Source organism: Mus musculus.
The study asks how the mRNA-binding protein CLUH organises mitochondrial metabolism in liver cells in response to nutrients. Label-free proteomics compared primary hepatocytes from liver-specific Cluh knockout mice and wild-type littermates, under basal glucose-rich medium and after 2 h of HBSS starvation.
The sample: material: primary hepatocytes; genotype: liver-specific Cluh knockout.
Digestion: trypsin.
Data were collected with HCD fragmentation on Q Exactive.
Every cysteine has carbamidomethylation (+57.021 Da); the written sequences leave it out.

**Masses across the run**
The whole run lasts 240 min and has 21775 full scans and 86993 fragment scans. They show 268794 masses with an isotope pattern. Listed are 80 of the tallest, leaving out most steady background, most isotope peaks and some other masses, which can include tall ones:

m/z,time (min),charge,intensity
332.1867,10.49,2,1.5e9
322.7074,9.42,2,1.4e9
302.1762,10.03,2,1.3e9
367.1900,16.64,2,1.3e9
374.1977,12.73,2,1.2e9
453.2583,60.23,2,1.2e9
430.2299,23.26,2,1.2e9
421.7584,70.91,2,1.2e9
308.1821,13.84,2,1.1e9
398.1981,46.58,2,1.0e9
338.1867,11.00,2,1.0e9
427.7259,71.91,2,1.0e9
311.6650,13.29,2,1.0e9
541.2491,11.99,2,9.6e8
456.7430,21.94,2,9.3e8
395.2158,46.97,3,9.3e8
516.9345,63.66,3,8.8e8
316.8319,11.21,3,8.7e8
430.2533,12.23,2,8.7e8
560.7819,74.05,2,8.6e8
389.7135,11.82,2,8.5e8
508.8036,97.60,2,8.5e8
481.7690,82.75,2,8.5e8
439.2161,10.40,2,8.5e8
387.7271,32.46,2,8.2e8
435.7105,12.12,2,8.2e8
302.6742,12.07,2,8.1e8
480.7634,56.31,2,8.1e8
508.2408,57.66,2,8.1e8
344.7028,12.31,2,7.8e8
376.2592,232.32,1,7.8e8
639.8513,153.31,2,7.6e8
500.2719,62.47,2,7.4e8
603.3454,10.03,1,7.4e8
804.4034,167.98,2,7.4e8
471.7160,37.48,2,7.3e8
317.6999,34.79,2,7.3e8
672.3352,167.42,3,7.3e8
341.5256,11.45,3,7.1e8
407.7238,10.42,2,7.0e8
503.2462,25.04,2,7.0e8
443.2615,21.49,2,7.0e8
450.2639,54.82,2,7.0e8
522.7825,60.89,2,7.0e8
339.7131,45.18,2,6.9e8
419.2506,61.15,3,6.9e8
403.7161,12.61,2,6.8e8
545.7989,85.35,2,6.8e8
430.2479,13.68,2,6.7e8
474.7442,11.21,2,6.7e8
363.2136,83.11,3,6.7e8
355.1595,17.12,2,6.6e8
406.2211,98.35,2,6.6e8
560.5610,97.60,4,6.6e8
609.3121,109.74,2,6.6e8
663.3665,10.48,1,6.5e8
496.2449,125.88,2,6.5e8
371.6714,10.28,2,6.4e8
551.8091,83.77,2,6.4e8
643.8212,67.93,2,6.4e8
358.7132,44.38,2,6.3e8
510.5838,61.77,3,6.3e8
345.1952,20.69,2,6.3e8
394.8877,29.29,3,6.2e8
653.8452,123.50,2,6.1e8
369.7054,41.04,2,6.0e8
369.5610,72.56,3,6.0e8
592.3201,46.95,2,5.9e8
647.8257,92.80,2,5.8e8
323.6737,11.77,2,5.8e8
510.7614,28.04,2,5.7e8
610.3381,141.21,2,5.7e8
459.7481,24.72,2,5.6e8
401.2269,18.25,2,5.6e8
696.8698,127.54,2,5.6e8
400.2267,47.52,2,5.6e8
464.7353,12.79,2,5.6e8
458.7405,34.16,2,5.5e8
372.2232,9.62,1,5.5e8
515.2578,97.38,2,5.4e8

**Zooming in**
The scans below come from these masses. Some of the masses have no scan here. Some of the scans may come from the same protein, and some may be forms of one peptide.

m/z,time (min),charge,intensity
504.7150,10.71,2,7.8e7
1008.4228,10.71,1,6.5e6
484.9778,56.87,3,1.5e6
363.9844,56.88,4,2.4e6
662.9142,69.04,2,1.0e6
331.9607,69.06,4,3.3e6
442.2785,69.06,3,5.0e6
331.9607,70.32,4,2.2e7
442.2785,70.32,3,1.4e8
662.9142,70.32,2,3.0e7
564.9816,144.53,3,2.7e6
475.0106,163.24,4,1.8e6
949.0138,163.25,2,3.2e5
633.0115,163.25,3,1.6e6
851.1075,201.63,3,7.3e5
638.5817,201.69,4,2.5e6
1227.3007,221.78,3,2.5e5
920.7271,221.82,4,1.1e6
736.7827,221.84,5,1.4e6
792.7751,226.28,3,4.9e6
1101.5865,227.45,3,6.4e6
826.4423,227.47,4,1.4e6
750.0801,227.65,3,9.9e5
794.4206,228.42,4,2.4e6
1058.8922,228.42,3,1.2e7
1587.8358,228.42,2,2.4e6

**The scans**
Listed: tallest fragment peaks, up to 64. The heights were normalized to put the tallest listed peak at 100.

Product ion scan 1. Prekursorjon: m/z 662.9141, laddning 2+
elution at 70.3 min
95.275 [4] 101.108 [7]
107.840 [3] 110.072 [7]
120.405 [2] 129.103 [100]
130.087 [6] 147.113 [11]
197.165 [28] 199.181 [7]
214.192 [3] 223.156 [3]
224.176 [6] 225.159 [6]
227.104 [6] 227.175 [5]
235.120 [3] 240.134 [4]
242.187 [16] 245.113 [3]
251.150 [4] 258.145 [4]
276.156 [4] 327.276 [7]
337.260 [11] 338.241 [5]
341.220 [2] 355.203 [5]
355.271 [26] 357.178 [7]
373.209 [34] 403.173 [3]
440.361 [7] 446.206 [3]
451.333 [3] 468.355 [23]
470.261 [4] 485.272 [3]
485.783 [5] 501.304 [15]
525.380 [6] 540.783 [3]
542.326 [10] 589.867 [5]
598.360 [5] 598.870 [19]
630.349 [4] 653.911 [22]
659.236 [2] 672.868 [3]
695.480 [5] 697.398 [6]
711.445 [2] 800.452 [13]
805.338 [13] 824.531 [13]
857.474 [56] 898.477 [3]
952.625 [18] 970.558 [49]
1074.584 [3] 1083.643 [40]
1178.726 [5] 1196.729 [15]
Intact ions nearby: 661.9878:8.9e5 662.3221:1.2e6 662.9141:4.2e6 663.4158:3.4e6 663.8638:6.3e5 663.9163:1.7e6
Interpreted peaks:
| m/z | ion |
|---|---|
| 147.113 | y1 |
| 276.156 | y2 |
| 373.209 | y3 |
| 501.304 | y4 |
| 630.349 | y5 |
| 800.452 | y7 |
| 857.474 | y8 |
| 970.558 | y9 |
| 485.783 | y9++ |
| 1083.643 | y10 |
| 542.326 | y10++ |
| 1196.729 | y11 |
| 598.870 | y11++ |
| 242.187 | b2 |
| 355.271 | b3 |
| 468.355 | b4 |
| 525.380 | b5 |
| 695.480 | b7 |
| 824.531 | b8 |
| 952.625 | b9 |
| 1178.726 | b11 |
| 589.867 | b11++ |
| 129.103 | y1-H2O |
| 130.087 | y1-NH3 |
| 258.145 | y2-H2O |
| 224.176 | b2-H2O |
| 225.159 | b2-NH3 |
| 337.260 | b3-H2O |
| 338.241 | b3-NH3 |
| 451.333 | b4-NH3 |
| 101.108 | a1 |
| 214.192 | a2 |
| 327.276 | a3 |
| 440.361 | a4 |
| 653.911 | precursor-H2O++ |
| 199.181 | int(LI-CO) |
| 227.104 | int(PE) |
| 227.175 | int(LI) |
| 341.220 | int(ILGG) |
| 357.178 | int(GGLE) |
Sequence: KLILGGLEKPEK, probability 99%

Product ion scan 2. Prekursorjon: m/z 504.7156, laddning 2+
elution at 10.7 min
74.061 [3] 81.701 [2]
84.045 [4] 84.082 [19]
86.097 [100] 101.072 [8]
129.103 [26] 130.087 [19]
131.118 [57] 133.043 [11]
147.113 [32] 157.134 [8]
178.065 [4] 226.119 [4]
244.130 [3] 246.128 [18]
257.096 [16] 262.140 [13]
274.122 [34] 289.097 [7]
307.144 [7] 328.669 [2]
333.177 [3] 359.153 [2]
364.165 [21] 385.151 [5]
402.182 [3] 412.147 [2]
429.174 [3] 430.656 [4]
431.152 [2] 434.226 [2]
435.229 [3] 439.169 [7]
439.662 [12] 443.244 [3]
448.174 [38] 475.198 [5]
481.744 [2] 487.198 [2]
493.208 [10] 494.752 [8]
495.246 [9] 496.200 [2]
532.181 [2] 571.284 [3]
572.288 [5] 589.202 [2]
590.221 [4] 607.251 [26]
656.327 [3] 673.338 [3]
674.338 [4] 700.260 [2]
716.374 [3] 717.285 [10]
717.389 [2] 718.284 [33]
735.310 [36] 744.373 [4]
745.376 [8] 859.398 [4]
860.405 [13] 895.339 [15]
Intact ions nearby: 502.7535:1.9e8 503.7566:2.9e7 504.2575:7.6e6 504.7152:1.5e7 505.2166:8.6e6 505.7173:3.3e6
Interpreted peaks:
| m/z | ion |
|---|---|
| 147.113 | y1 |
| 307.144 | y2 |
| 364.165 | y3 |
| 493.208 | y4 |
| 607.251 | y5 |
| 735.310 | y6 |
| 895.339 | y7 |
| 448.174 | y7++ |
| 274.122 | b2 |
| 402.182 | b3 |
| 129.103 | y1-H2O |
| 130.087 | y1-NH3 |
| 475.198 | y4-H2O |
| 590.221 | y5-NH3 |
| 718.284 | y6-NH3 |
| 359.153 | y6-H2O++ |
| 439.169 | y7-H2O++ |
| 439.662 | y7-NH3++ |
| 385.151 | b3-NH3 |
| 246.128 | a2 |
| 496.200 | precursor-NH3++ |
| 289.097 | int(CQ) |
| 429.174 | int(QNEG) |
| 532.181 | int(CQNE) |
| 84.045 | Imm-E-H2O |
| 84.082 | Imm-K-NH3 |
| 86.097 | Imm-L/I |
| 101.072 | Imm-Q |
| 133.043 | Imm-C(cam) |
Sequence: LCQNEGCK, probability 99%

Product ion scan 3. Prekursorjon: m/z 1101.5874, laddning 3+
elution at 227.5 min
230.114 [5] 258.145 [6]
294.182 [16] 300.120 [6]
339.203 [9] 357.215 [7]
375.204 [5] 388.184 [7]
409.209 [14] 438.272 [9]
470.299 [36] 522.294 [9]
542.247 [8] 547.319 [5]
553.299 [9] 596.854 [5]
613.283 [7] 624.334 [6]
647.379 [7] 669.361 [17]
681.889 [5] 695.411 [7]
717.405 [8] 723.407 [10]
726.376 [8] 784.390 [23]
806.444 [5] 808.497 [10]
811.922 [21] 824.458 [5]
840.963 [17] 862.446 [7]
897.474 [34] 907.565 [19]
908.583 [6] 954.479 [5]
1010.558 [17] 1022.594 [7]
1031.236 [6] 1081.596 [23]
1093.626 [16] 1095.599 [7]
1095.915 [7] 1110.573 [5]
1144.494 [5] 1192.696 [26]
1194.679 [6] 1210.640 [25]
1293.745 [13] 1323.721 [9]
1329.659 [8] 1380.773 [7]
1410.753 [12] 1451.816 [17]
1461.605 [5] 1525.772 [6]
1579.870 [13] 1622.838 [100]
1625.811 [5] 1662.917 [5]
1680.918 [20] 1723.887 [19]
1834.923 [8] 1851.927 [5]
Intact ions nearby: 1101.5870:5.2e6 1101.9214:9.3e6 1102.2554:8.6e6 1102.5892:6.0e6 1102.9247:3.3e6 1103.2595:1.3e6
Interpreted peaks:
| m/z | ion |
|---|---|
| 294.182 | y2 |
| 409.209 | y3 |
| 522.294 | y4 |
| 669.361 | y5 |
| 784.390 | y6 |
| 897.474 | y7 |
| 1010.558 | y8 |
| 1081.596 | y9 |
| 1210.640 | y10 |
| 1323.721 | y11 |
| 1410.753 | y12 |
| 1525.772 | y13 |
| 1622.838 | y14 |
| 811.922 | y14++ |
| 1723.887 | y15 |
| 862.446 | y15++ |
| 1851.927 | y16 |
| 258.145 | b2 |
| 357.215 | b3 |
| 470.299 | b4 |
| 695.411 | b6 |
| 808.497 | b7 |
| 907.565 | b8 |
| 1022.594 | b9 |
| 1093.626 | b10 |
| 547.319 | b10++ |
| 1192.696 | b11 |
| 596.854 | b11++ |
| 1293.745 | b12 |
| 647.379 | b12++ |
| 1380.773 | b13 |
| 1451.816 | b14 |
| 1579.870 | b15 |
| 1680.918 | b16 |
| 840.963 | b16++ |
| 1834.923 | y16-NH3 |
| 339.203 | b3-H2O |
| 681.889 | b13-H2O++ |
| 717.405 | b14-H2O++ |
| 1662.917 | b16-H2O |
| 1095.915 | precursor-NH3+++ |
| 230.114 | int(QT) |
| 300.120 | int(PDS) |
| 388.184 | int(TSAQ) |
| 438.272 | int(VLPQ) |
| 542.247 | int(PDSLE) |
| 553.299 | int(PQLVD) |
| 613.283 | int(PDSLEA) |
| 624.334 | int(PQLVDA) |
Sequence: KEVLPQLVDAVTSAQTPDSLEAILDFLDFK, probability 99%

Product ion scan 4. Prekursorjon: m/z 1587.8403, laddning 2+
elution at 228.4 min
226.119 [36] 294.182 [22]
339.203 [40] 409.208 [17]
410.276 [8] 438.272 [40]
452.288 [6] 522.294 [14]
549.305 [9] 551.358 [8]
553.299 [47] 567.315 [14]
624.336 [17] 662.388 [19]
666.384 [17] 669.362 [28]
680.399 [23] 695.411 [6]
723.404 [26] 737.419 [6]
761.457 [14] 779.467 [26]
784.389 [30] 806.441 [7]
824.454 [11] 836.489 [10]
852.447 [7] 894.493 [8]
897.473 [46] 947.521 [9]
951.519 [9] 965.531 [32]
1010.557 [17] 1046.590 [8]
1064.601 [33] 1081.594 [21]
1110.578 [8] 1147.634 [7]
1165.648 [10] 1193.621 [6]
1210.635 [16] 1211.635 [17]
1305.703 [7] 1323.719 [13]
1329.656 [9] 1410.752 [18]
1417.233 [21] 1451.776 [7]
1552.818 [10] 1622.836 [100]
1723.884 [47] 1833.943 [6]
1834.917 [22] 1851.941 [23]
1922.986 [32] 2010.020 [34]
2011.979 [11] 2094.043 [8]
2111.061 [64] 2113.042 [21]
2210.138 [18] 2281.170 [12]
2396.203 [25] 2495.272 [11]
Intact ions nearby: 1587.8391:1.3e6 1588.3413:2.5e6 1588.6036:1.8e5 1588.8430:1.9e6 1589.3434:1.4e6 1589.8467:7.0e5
Compared with scan 3, the neutral mass is about 128.07 Da lighter. Recurring here: that scan's y6, y7, y8, y9, y10, y12, y14 and y15. Moved by the same mass: that scan's b10 to 965.531 (b9 here), b11 to 1064.601 (b10 here), b12 to 1165.648 (b11 here), b14 to 1323.719 (b13 here), b15 to 1451.776 (b14 here).
Interpreted peaks:
| m/z | ion |
|---|---|
| 294.182 | y2 |
| 409.208 | y3 |
| 522.294 | y4 |
| 669.362 | y5 |
| 784.389 | y6 |
| 897.473 | y7 |
| 1010.557 | y8 |
| 1081.594 | y9 |
| 1210.635 | y10 |
| 1410.752 | y12 |
| 1622.836 | y14 |
| 1723.884 | y15 |
| 1922.986 | y17 |
| 2010.020 | y18 |
| 2111.061 | y19 |
| 2210.138 | y20 |
| 2281.170 | y21 |
| 2396.203 | y22 |
| 2495.272 | y23 |
| 1417.233 | y26++ |
| 567.315 | b5 |
| 680.399 | b6 |
| 779.467 | b7 |
| 894.493 | b8 |
| 965.531 | b9 |
| 1064.601 | b10 |
| 1165.648 | b11 |
| 1323.719 | b13 |
| 1451.776 | b14 |
| 1552.818 | b15 |
| 1851.941 | b18 |
| 1193.621 | y10-NH3 |
| 549.305 | b5-H2O |
| 662.388 | b6-H2O |
| 761.457 | b7-H2O |
| 947.521 | b9-H2O |
| 1046.590 | b10-H2O |
| 1147.634 | b11-H2O |
| 1305.703 | b13-H2O |
| 1834.917 | b18-NH3 |
| 226.119 | int(PQ) |
| 339.203 | int(LPQ) |
| 438.272 | int(VLPQ) |
| 452.288 | int(LPQL) |
| 553.299 | int(PQLVD) |
| 624.336 | int(PQLVDA) |
| 1211.635 | y10 M+1 |
Sequence: EVLPQLVDAVTSAQTPDSLEAILDFLDFK, probability 90%

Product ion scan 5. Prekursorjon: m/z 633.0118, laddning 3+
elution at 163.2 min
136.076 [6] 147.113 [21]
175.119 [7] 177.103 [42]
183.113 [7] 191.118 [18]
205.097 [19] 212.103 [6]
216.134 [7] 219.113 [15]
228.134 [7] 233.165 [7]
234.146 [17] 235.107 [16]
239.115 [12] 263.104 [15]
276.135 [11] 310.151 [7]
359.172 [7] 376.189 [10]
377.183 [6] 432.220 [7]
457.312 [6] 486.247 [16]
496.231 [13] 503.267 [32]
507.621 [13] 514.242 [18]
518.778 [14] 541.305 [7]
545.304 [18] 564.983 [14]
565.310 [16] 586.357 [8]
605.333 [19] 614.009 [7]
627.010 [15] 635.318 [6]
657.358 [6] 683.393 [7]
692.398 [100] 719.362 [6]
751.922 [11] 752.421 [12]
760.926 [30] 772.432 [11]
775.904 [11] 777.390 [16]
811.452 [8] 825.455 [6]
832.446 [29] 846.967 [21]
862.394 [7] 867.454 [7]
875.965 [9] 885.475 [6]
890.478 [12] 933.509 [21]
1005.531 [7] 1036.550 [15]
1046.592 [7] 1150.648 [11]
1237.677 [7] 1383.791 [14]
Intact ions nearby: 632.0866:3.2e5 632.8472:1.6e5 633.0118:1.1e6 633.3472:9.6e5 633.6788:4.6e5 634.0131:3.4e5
Interpreted peaks:
| m/z | ion |
|---|---|
| 147.113 | y1 |
| 234.146 | y2 |
| 457.312 | y8++ |
| 586.357 | y10++ |
| 1383.791 | y12 |
| 692.398 | y12++ |
| 760.926 | y13++ |
| 811.452 | y14++ |
| 541.305 | y14+++ |
| 846.967 | y15++ |
| 564.983 | y15+++ |
| 614.009 | y16+++ |
| 205.097 | b2 |
| 276.135 | b3 |
| 377.183 | b4 |
| 514.242 | b5 |
| 719.362 | b13++ |
| 775.904 | b14++ |
| 832.446 | b15++ |
| 875.965 | b16++ |
| 216.134 | y2-H2O |
| 683.393 | y12-H2O++ |
| 751.922 | y13-H2O++ |
| 752.421 | y13-NH3++ |
| 359.172 | b4-H2O |
| 496.231 | b5-H2O |
| 867.454 | b16-NH3++ |
| 177.103 | a2 |
| 486.247 | a5 |
| 627.010 | precursor-H2O+++ |
| 191.118 | int(FA-CO) |
| 219.113 | int(FA) |
| 239.115 | int(TH) |
| 310.151 | int(ATH) |
Sequence: GFATHPDEELLRALLSK, probability 99%

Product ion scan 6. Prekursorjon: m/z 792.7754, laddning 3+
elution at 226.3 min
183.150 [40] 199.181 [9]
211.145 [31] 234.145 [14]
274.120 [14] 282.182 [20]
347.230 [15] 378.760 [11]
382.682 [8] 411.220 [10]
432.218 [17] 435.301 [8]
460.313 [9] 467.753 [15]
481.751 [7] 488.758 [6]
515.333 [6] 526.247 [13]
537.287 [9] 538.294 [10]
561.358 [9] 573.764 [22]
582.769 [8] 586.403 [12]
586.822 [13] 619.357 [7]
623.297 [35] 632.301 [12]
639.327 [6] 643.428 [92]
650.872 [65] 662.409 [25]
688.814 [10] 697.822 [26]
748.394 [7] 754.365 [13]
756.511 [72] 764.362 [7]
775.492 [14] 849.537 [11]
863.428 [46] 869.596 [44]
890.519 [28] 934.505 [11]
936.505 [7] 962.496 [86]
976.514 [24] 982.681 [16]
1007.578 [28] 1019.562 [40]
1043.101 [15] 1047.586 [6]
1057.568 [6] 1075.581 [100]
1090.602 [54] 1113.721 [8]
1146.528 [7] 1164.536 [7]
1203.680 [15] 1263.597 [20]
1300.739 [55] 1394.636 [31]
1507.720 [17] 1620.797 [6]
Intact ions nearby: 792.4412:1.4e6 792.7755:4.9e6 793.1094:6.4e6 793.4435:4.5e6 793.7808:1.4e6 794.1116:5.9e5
Interpreted peaks:
| m/z | ion |
|---|---|
| 586.403 | y5 |
| 643.428 | y6 |
| 756.511 | y7 |
| 378.760 | y7++ |
| 869.596 | y8 |
| 435.301 | y8++ |
| 982.681 | y9 |
| 1113.721 | y10 |
| 849.537 | y15++ |
| 1007.578 | y18++ |
| 1043.101 | y19++ |
| 1164.536 | b11 |
| 582.769 | b11++ |
| 1263.597 | b12 |
| 632.301 | b12++ |
| 1394.636 | b13 |
| 697.822 | b13++ |
| 1507.720 | b14 |
| 754.365 | b14++ |
| 1620.797 | b15 |
| 274.120 | b3-H2O |
| 1146.528 | b11-H2O |
| 573.764 | b11-H2O++ |
| 623.297 | b12-H2O++ |
| 688.814 | b13-H2O++ |
Sequence: GSFASNDIRESVMIIIGALVRK, probability 90%
Probable co-eluting peptide: VPTAHLEDVLPLAEDITTILSK (3+), giving y2 234.145, y3 347.230, y4 460.313, y5 561.358, b6 619.357, y6 662.409, y7 775.492, b8 863.428, y8 890.519, b9 962.496, y9 1019.562, b10 1075.581, y10 1090.602, y11 1203.680, y12 1300.739

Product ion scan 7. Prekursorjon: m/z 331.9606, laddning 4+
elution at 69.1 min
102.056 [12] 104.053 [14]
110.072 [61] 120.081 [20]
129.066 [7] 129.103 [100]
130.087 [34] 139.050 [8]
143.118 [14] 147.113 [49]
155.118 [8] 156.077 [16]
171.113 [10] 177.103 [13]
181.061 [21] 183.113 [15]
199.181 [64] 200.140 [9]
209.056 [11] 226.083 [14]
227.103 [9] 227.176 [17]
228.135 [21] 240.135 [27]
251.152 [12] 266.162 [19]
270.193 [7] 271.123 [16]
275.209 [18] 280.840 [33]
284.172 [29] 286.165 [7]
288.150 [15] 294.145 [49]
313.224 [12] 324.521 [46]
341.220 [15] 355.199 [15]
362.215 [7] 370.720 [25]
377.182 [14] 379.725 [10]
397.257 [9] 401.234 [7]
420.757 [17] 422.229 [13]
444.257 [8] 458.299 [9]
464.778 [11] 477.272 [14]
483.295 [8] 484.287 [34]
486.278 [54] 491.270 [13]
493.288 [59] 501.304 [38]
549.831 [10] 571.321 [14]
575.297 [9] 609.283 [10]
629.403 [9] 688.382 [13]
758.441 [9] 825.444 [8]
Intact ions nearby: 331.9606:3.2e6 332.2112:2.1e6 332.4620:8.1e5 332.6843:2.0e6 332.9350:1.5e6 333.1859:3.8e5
Interpreted peaks:
| m/z | ion |
|---|---|
| 147.113 | y1 |
| 275.209 | y2 |
| 501.304 | y4 |
| 629.403 | y5 |
| 758.441 | y6 |
| 379.725 | y6++ |
| 464.778 | y8++ |
| 493.288 | y9++ |
| 549.831 | y10++ |
| 227.176 | b2 |
| 129.103 | y1-H2O |
| 130.087 | y1-NH3 |
| 483.295 | y4-H2O |
| 370.720 | y6-H2O++ |
| 484.287 | y9-H2O++ |
| 199.181 | a2 |
| 228.135 | int(LGG) |
| 341.220 | int(ILGG) |
| 355.199 | int(EKP) |
| 102.056 | Imm-E |
Sequence: LILGGLEKPEKK, probability 99%

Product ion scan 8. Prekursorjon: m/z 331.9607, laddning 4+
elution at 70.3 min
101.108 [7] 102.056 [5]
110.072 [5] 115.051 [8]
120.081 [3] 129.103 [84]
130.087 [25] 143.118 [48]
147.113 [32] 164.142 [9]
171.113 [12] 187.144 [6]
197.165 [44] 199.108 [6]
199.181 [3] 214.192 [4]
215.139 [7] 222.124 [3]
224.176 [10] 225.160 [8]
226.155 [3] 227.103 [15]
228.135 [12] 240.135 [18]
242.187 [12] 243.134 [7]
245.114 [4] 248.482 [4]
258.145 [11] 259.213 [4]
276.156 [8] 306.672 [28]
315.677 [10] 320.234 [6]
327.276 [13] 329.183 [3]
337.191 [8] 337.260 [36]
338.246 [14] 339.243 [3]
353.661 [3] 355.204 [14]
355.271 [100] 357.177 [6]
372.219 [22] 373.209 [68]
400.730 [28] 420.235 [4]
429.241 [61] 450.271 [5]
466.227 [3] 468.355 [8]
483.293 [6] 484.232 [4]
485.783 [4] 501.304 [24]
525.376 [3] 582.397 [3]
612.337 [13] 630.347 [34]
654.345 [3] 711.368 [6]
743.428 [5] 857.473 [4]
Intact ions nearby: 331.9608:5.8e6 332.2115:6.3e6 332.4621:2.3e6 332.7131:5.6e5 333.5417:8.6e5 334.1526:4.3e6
Same neutral mass as scan 1, in a different charge state and at about the same time. Shared peaks include scan 1's b5, y1, y2, y3, y4, y5, y8 and y9++.
Interpreted peaks:
| m/z | ion |
|---|---|
| 147.113 | y1 |
| 276.156 | y2 |
| 373.209 | y3 |
| 501.304 | y4 |
| 630.347 | y5 |
| 315.677 | y5++ |
| 743.428 | y6 |
| 372.219 | y6++ |
| 248.482 | y6+++ |
| 400.730 | y7++ |
| 857.473 | y8 |
| 429.241 | y8++ |
| 485.783 | y9++ |
| 242.187 | b2 |
| 355.271 | b3 |
| 468.355 | b4 |
| 525.376 | b5 |
| 582.397 | b6 |
| 129.103 | y1-H2O |
| 130.087 | y1-NH3 |
| 258.145 | y2-H2O |
| 483.293 | y4-H2O |
| 612.337 | y5-H2O |
| 306.672 | y5-H2O++ |
| 420.235 | y8-H2O++ |
| 224.176 | b2-H2O |
| 225.160 | b2-NH3 |
| 337.260 | b3-H2O |
| 338.246 | b3-NH3 |
| 339.243 | b7-H2O++ |
| 101.108 | a1 |
| 214.192 | a2 |
| 327.276 | a3 |
| 115.051 | int(GG) |
| 143.118 | int(LG-CO) |
| 171.113 | int(LG) |
| 199.108 | int(PE-CO) |
| 215.139 | int(LE-CO) |
| 226.155 | int(KP) |
| 227.103 | int(PE) |
| 228.135 | int(LGG) |
| 243.134 | int(LE) |
| 357.177 | int(GGLE) |
| 102.056 | Imm-E |
Sequence: KLILGGLEKPEK, probability 99%

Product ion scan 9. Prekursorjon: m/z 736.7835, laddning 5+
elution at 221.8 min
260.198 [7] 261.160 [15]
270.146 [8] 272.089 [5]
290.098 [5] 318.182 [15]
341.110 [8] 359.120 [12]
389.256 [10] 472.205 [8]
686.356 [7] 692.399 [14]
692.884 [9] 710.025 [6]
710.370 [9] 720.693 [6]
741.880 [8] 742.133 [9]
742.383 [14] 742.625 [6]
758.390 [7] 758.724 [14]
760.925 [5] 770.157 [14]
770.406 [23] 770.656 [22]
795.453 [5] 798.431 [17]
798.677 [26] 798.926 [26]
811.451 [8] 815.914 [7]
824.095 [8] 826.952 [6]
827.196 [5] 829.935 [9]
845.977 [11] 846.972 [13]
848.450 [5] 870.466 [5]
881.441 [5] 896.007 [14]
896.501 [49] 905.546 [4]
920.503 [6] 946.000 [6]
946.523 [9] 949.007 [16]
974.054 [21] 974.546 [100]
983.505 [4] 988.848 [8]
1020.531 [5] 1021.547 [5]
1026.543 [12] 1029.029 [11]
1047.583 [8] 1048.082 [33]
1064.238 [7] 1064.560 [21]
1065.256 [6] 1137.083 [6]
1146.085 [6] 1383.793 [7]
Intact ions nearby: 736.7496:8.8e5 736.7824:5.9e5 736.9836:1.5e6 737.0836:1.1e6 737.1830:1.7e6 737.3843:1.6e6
Compared with scan 5, this peptide measures about 1782.87 Da heavier. Shared peaks include scan 5's y12, y12++, y13++, y14++ and y15++.
Interpreted peaks:
| m/z | ion |
|---|---|
| 1383.793 | y12 |
| 692.399 | y12++ |
| 760.925 | y13++ |
| 811.451 | y14++ |
| 846.972 | y15++ |
| 920.503 | y16++ |
| 949.007 | y17++ |
| 1029.029 | y18++ |
| 686.356 | y18+++ |
| 1064.560 | y19++ |
| 710.025 | y19+++ |
| 1146.085 | y20++ |
| 988.848 | y25+++ |
| 1026.543 | y26+++ |
| 1064.238 | y27+++ |
| 290.098 | b3 |
| 1020.531 | y18-NH3++ |
| 1137.083 | y20-H2O++ |
| 272.089 | b3-H2O |
| 359.120 | b4-H2O |
| 472.205 | b5-H2O |
Sequence: SDSSIILQERFLYACGFATHPDEELLRALLSK, probability 90%

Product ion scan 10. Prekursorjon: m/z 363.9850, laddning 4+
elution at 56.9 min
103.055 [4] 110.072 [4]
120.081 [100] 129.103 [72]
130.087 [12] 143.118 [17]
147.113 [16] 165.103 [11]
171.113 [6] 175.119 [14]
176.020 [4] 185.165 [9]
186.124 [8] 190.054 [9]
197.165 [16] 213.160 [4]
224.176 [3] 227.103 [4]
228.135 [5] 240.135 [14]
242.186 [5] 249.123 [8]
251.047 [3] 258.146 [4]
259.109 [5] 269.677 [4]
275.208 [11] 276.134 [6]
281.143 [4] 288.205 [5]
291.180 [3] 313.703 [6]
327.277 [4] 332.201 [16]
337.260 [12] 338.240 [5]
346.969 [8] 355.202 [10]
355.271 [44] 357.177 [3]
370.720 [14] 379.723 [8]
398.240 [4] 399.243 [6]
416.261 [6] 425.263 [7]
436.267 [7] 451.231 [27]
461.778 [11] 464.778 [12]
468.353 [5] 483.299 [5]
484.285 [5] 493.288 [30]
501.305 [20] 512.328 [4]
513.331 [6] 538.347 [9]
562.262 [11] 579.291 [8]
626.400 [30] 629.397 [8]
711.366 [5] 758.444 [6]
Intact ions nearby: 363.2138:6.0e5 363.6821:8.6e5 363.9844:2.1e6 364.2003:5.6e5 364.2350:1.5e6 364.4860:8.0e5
Compared with scan 8, the neutral mass is about 128.10 Da heavier. Recurring here: scan 8's b2, b3, b4 and y1. Moved by the same mass, divided by the ion's charge: that scan's y3 to 501.305 (y4 here), y4 to 629.397 (y5 here), y5 to 758.444 (y6 here), y5++ to 379.723 (y6++ here), y6++ to 436.267 (y7++ here).
Interpreted peaks:
| m/z | ion |
|---|---|
| 147.113 | y1 |
| 275.208 | y2 |
| 501.305 | y4 |
| 629.397 | y5 |
| 758.444 | y6 |
| 379.723 | y6++ |
| 436.267 | y7++ |
| 291.180 | y7+++ |
| 464.778 | y8++ |
| 493.288 | y9++ |
| 242.186 | b2 |
| 355.271 | b3 |
| 468.353 | b4 |
| 129.103 | y1-H2O |
| 130.087 | y1-NH3 |
| 370.720 | y6-H2O++ |
| 224.176 | b2-H2O |
| 337.260 | b3-H2O |
| 338.240 | b3-NH3 |
| 327.277 | a3 |
| 228.135 | int(LGG) |
| 357.177 | int(GGLE) |
Sequence: KLILGGLEKPEKK, probability 99%

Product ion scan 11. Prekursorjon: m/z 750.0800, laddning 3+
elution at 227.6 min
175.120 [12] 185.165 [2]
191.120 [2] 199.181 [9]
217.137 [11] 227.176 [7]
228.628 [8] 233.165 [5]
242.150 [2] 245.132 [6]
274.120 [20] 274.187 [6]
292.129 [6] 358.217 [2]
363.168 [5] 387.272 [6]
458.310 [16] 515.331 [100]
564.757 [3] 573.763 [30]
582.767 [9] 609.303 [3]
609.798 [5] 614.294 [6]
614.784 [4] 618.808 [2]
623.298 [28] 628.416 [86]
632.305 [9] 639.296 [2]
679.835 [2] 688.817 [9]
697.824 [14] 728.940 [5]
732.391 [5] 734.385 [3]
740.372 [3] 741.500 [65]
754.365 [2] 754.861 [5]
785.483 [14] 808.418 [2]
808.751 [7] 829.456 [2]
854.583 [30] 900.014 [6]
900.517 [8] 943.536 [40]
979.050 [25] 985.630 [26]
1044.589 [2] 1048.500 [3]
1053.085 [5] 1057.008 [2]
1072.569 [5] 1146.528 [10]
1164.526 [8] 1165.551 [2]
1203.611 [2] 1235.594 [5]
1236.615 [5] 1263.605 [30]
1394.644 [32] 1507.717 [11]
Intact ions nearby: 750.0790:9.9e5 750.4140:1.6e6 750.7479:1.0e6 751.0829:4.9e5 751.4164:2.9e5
Compared with scan 6, this peptide measures about 128.09 Da lighter. The peaks in common include scan 6's b11, b11++, b12, b12++, b13, b13++, b14 and b14++. Shifted by that mass: that scan's y5 to 458.310 (y4 here), y6 to 515.331 (y5 here), y7 to 628.416 (y6 here), y8 to 741.500 (y7 here), y9 to 854.583 (y8 here).
Interpreted peaks:
| m/z | ion |
|---|---|
| 175.120 | y1 |
| 274.187 | y2 |
| 387.272 | y3 |
| 458.310 | y4 |
| 515.331 | y5 |
| 628.416 | y6 |
| 741.500 | y7 |
| 854.583 | y8 |
| 985.630 | y9 |
| 728.940 | y13++ |
| 785.483 | y14++ |
| 900.014 | y16++ |
| 943.536 | y17++ |
| 979.050 | y18++ |
| 292.129 | b3 |
| 363.168 | b4 |
| 1164.526 | b11 |
| 582.767 | b11++ |
| 1263.605 | b12 |
| 632.305 | b12++ |
| 1394.644 | b13 |
| 697.824 | b13++ |
| 1507.717 | b14 |
| 754.365 | b14++ |
| 274.120 | b3-H2O |
| 1146.528 | b11-H2O |
| 573.763 | b11-H2O++ |
| 623.298 | b12-H2O++ |
| 688.817 | b13-H2O++ |
| 199.181 | int(II-CO) |
| 217.137 | int(MI-CO) |
| 227.176 | int(II) |
| 242.150 | int(IGA) |
| 245.132 | int(MI) |
| 358.217 | int(MII) |
| 900.517 | y16++ M+1 |
Sequence: GSFASNDIRESVMIIIGALVR, probability 99%

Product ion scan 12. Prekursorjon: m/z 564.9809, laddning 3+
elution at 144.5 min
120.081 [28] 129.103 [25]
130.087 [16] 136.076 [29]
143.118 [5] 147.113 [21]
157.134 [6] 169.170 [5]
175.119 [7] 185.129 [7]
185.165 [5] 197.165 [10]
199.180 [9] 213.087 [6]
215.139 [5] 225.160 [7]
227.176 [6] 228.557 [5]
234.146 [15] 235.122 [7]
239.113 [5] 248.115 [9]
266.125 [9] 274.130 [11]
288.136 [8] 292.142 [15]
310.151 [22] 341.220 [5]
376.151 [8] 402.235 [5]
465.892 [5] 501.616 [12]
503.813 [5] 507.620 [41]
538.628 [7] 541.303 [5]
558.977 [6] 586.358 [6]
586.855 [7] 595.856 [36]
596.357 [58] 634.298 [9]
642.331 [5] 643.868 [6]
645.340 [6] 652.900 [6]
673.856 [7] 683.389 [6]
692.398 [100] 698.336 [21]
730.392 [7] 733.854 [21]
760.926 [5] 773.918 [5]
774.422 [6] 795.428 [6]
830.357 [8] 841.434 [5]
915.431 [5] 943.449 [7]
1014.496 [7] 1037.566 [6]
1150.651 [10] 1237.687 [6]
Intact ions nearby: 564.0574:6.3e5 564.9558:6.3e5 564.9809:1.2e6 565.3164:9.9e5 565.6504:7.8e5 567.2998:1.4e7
Against scan 5, this peptide measures about 204.09 Da lighter. The peaks in common include that scan's y1, y2, y10++, y12++, y13++ and y14+++. Moved by the same mass, divided by the ion's charge: that scan's b5 to 310.151 (b3 here), b14++ to 673.856 (b12++ here), b16++ to 773.918 (b14++ here).
Interpreted peaks:
| m/z | ion |
|---|---|
| 147.113 | y1 |
| 234.146 | y2 |
| 586.358 | y10++ |
| 643.868 | y11++ |
| 692.398 | y12++ |
| 760.926 | y13++ |
| 507.620 | y13+++ |
| 541.303 | y14+++ |
| 310.151 | b3 |
| 673.856 | b12++ |
| 773.918 | b14++ |
| 129.103 | y1-H2O |
| 130.087 | y1-NH3 |
| 683.389 | y12-H2O++ |
| 292.142 | b3-H2O |
| 558.977 | precursor-H2O+++ |
| 586.855 | y10++ M+1 |
| 774.422 | b14++ M+1 |
Sequence: ATHPDEELLRALLSK, probability 99%

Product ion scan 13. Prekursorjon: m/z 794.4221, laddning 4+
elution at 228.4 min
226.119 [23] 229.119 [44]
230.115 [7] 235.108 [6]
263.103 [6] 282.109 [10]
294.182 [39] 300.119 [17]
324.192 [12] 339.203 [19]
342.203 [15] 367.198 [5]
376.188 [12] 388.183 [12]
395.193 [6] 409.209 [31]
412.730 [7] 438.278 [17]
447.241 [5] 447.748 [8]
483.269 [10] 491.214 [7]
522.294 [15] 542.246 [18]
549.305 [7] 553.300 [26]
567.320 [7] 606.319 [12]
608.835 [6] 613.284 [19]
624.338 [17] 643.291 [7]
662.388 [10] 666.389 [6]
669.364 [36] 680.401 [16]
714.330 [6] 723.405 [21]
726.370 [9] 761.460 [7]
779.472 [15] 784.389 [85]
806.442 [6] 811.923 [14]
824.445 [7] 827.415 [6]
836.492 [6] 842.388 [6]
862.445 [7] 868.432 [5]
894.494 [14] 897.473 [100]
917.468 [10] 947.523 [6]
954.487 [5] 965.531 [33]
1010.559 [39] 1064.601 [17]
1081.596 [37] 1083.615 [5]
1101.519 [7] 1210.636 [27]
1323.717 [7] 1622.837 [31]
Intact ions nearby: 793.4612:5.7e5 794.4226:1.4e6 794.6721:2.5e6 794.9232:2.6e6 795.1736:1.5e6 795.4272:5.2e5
The same neutral mass as scan 4, at another charge and at about the same time. Recurring here: scan 4's y4, y5, y6, y7, y8, y9, y10 and y14.
Interpreted peaks:
| m/z | ion |
|---|---|
| 294.182 | y2 |
| 409.209 | y3 |
| 522.294 | y4 |
| 669.364 | y5 |
| 784.389 | y6 |
| 897.473 | y7 |
| 1010.559 | y8 |
| 1081.596 | y9 |
| 1210.636 | y10 |
| 1622.837 | y14 |
| 811.923 | y14++ |
| 862.445 | y15++ |
| 229.119 | b2 |
| 342.203 | b3 |
| 567.320 | b5 |
| 680.401 | b6 |
| 779.472 | b7 |
| 894.494 | b8 |
| 965.531 | b9 |
| 1064.601 | b10 |
| 1323.717 | b13 |
| 917.468 | y16-H2O++ |
| 324.192 | b3-H2O |
| 549.305 | b5-H2O |
| 662.388 | b6-H2O |
| 761.460 | b7-H2O |
| 947.523 | b9-H2O |
| 226.119 | int(PQ) |
| 230.115 | int(QT) |
| 235.108 | int(DF-CO) |
| 263.103 | int(DF) |
| 282.109 | int(PDS-H2O) |
| 300.119 | int(PDS) |
| 339.203 | int(LPQ) |
| 376.188 | int(LDF) |
| 388.183 | int(TSAQ) |
| 491.214 | int(DFLD) |
| 542.246 | int(PDSLE) |
| 553.300 | int(PQLVD) |
| 613.284 | int(PDSLEA) |
| 624.338 | int(PQLVDA) |
Sequence: EVLPQLVDAVTSAQTPDSLEAILDFLDFK, probability 90%

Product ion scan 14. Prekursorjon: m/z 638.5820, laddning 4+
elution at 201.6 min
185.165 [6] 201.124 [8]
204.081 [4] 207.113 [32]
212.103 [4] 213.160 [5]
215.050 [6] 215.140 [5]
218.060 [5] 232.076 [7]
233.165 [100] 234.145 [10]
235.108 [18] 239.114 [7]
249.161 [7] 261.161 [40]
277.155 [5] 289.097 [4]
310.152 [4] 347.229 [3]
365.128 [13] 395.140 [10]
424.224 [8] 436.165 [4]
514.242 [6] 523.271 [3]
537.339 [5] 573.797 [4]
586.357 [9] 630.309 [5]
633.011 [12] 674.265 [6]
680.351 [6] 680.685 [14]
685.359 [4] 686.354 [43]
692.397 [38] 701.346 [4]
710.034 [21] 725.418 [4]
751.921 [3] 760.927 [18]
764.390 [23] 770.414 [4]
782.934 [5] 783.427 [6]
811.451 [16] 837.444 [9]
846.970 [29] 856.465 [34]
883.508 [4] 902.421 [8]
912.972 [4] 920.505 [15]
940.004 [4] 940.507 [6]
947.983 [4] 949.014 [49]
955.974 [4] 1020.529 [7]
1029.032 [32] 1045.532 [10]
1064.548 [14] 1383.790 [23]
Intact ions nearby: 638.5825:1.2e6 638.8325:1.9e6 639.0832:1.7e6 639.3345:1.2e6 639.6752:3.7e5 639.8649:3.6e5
Against scan 5, this peptide measures about 654.29 Da heavier. Shared peaks include scan 5's y2, y10++, y12, y12++, y13++, y14++ and y15++.
Interpreted peaks:
| m/z | ion |
|---|---|
| 234.145 | y2 |
| 347.229 | y3 |
| 586.357 | y10++ |
| 1383.790 | y12 |
| 692.397 | y12++ |
| 760.927 | y13++ |
| 811.451 | y14++ |
| 846.970 | y15++ |
| 920.505 | y16++ |
| 949.014 | y17++ |
| 633.011 | y17+++ |
| 1029.032 | y18++ |
| 686.354 | y18+++ |
| 1064.548 | y19++ |
| 710.034 | y19+++ |
| 764.390 | y20+++ |
| 261.161 | b2 |
| 424.224 | b3 |
| 751.921 | y13-H2O++ |
| 940.004 | y17-H2O++ |
| 940.507 | y17-NH3++ |
| 233.165 | a2 |
| 201.124 | int(LS) |
| 204.081 | int(AC-CO) |
| 207.113 | int(YA-CO) |
| 218.060 | int(CG) |
| 232.076 | int(AC) |
| 235.108 | int(YA) |
| 239.114 | int(TH) |
| 249.161 | int(LY-CO) |
| 277.155 | int(LY) |
| 289.097 | int(ACG) |
| 310.152 | int(ATH) |
| 365.128 | int(CGF) |
| 395.140 | int(YAC) |
| 436.165 | int(ACGF) |
Sequence: FLYACGFATHPDEELLRALLSK, probability 99%

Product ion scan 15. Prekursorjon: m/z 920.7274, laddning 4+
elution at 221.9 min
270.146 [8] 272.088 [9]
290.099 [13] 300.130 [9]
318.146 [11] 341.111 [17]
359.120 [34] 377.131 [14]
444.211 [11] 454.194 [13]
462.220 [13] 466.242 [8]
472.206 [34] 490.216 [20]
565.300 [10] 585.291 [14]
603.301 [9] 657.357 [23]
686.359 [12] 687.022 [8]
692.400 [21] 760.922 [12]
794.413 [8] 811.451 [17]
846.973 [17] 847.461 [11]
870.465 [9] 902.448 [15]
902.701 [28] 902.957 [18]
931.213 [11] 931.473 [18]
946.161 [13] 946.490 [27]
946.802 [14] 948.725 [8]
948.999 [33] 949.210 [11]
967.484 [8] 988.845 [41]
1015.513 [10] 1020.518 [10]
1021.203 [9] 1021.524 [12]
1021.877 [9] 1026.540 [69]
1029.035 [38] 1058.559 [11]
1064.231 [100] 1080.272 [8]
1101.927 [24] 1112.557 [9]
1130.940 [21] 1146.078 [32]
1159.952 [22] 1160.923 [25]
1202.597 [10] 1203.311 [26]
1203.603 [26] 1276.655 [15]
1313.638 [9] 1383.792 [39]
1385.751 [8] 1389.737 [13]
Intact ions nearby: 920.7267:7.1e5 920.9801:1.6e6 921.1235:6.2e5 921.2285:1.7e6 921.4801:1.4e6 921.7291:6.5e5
Same neutral mass as scan 9, in a different charge state and at about the same time. Shared peaks include that scan's y14++, y15++, y18++, y18+++, y20++, y25+++, y26+++ and y27+++.
Interpreted peaks:
| m/z | ion |
|---|---|
| 1383.792 | y12 |
| 692.400 | y12++ |
| 760.922 | y13++ |
| 811.451 | y14++ |
| 846.973 | y15++ |
| 1029.035 | y18++ |
| 686.359 | y18+++ |
| 1146.078 | y20++ |
| 946.161 | y24+++ |
| 988.845 | y25+++ |
| 1026.540 | y26+++ |
| 1064.231 | y27+++ |
| 1101.927 | y28+++ |
| 1130.940 | y29+++ |
| 1159.952 | y30+++ |
| 290.099 | b3 |
| 377.131 | b4 |
| 490.216 | b5 |
| 603.301 | b6 |
| 565.300 | b10++ |
| 1276.655 | b11 |
| 1389.737 | b12 |
| 1020.518 | y18-NH3++ |
| 272.088 | b3-H2O |
| 359.120 | b4-H2O |
| 472.206 | b5-H2O |
| 585.291 | b6-H2O |
| 1112.557 | b10-NH3 |
| 462.220 | a5 |
| 946.490 | y24+++ M+1 |
Sequence: SDSSIILQERFLYACGFATHPDEELLRALLSK, probability 99%

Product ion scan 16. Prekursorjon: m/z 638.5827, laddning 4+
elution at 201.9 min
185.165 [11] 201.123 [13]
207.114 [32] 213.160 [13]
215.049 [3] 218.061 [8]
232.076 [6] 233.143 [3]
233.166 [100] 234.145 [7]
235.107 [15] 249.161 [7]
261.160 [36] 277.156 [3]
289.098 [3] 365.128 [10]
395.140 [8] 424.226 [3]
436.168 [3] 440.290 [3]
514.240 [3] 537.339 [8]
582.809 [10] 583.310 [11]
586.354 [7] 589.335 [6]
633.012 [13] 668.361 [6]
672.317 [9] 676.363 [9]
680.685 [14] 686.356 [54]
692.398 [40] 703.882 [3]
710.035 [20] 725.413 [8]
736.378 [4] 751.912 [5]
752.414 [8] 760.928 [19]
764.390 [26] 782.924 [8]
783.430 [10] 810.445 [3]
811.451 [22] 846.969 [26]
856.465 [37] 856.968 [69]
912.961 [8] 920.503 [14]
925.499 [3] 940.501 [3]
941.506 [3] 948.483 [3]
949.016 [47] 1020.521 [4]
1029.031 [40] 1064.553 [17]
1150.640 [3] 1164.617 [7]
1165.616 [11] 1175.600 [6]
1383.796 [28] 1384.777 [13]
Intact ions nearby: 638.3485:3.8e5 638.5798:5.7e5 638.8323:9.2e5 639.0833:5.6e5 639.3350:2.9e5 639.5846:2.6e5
Same precursor as scan 14 and at about the same time. The peaks in common include that scan's y16++, y17++, y17+++, y18++, y18+++, y19++, y19+++ and y20+++.
Interpreted peaks:
| m/z | ion |
|---|---|
| 234.145 | y2 |
| 586.354 | y10++ |
| 1383.796 | y12 |
| 692.398 | y12++ |
| 760.928 | y13++ |
| 811.451 | y14++ |
| 846.969 | y15++ |
| 920.503 | y16++ |
| 949.016 | y17++ |
| 633.012 | y17+++ |
| 1029.031 | y18++ |
| 686.356 | y18+++ |
| 1064.553 | y19++ |
| 710.035 | y19+++ |
| 764.390 | y20+++ |
| 261.160 | b2 |
| 424.226 | b3 |
| 752.414 | y13-NH3++ |
| 940.501 | y17-NH3++ |
| 1020.521 | y18-NH3++ |
| 233.166 | a2 |
| 201.123 | int(LS) |
| 207.114 | int(YA-CO) |
| 218.061 | int(CG) |
| 232.076 | int(AC) |
| 235.107 | int(YA) |
| 249.161 | int(LY-CO) |
| 277.156 | int(LY) |
| 289.098 | int(ACG) |
| 365.128 | int(CGF) |
| 395.140 | int(YAC) |
| 436.168 | int(ACGF) |
Sequence: FLYACGFATHPDEELLRALLSK, probability 99%

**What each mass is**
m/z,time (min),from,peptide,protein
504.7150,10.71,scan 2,LCQNEGCK,Mttp
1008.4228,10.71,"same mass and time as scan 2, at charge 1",LCQNEGCK,Mttp
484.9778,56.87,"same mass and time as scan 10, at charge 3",KLILGGLEKPEKK,Mttp
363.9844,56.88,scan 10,KLILGGLEKPEKK,Mttp
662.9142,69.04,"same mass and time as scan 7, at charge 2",LILGGLEKPEKK,Mttp
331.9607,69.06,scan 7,LILGGLEKPEKK,Mttp
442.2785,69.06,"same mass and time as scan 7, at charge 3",LILGGLEKPEKK,Mttp
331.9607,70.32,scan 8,KLILGGLEKPEK,Mttp
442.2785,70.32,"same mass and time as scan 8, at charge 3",KLILGGLEKPEK,Mttp
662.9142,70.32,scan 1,KLILGGLEKPEK,Mttp
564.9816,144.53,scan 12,ATHPDEELLRALLSK,Mttp
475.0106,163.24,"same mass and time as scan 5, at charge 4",GFATHPDEELLRALLSK,Mttp
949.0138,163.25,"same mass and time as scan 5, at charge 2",GFATHPDEELLRALLSK,Mttp
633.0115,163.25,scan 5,GFATHPDEELLRALLSK,Mttp
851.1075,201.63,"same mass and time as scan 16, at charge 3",FLYACGFATHPDEELLRALLSK,Mttp
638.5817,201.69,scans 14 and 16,FLYACGFATHPDEELLRALLSK,Mttp
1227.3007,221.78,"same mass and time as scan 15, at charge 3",SDSSIILQERFLYACGFATHPDEELLRALLSK,Mttp
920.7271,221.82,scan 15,SDSSIILQERFLYACGFATHPDEELLRALLSK,Mttp
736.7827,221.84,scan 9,SDSSIILQERFLYACGFATHPDEELLRALLSK,Mttp
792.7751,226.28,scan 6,GSFASNDIRESVMIIIGALVRK,Mttp
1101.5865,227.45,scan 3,KEVLPQLVDAVTSAQTPDSLEAILDFLDFK,Mttp
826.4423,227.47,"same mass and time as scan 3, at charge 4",KEVLPQLVDAVTSAQTPDSLEAILDFLDFK,Mttp
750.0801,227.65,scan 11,GSFASNDIRESVMIIIGALVR,Mttp
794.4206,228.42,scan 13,EVLPQLVDAVTSAQTPDSLEAILDFLDFK,Mttp
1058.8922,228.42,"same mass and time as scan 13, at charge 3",EVLPQLVDAVTSAQTPDSLEAILDFLDFK,Mttp
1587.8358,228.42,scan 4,EVLPQLVDAVTSAQTPDSLEAILDFLDFK,Mttp

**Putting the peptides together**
- Scans 1, 2, 3, 4, 5, 6, 7, 8, 9, 10, 11, 12, 13, 14, 15 and 16: 12 peptides of Microsomal triglyceride transfer protein large subunit (Mttp, O08601). These scans cover residues 353-414, 417-446 and 455-467 of its 894 residues.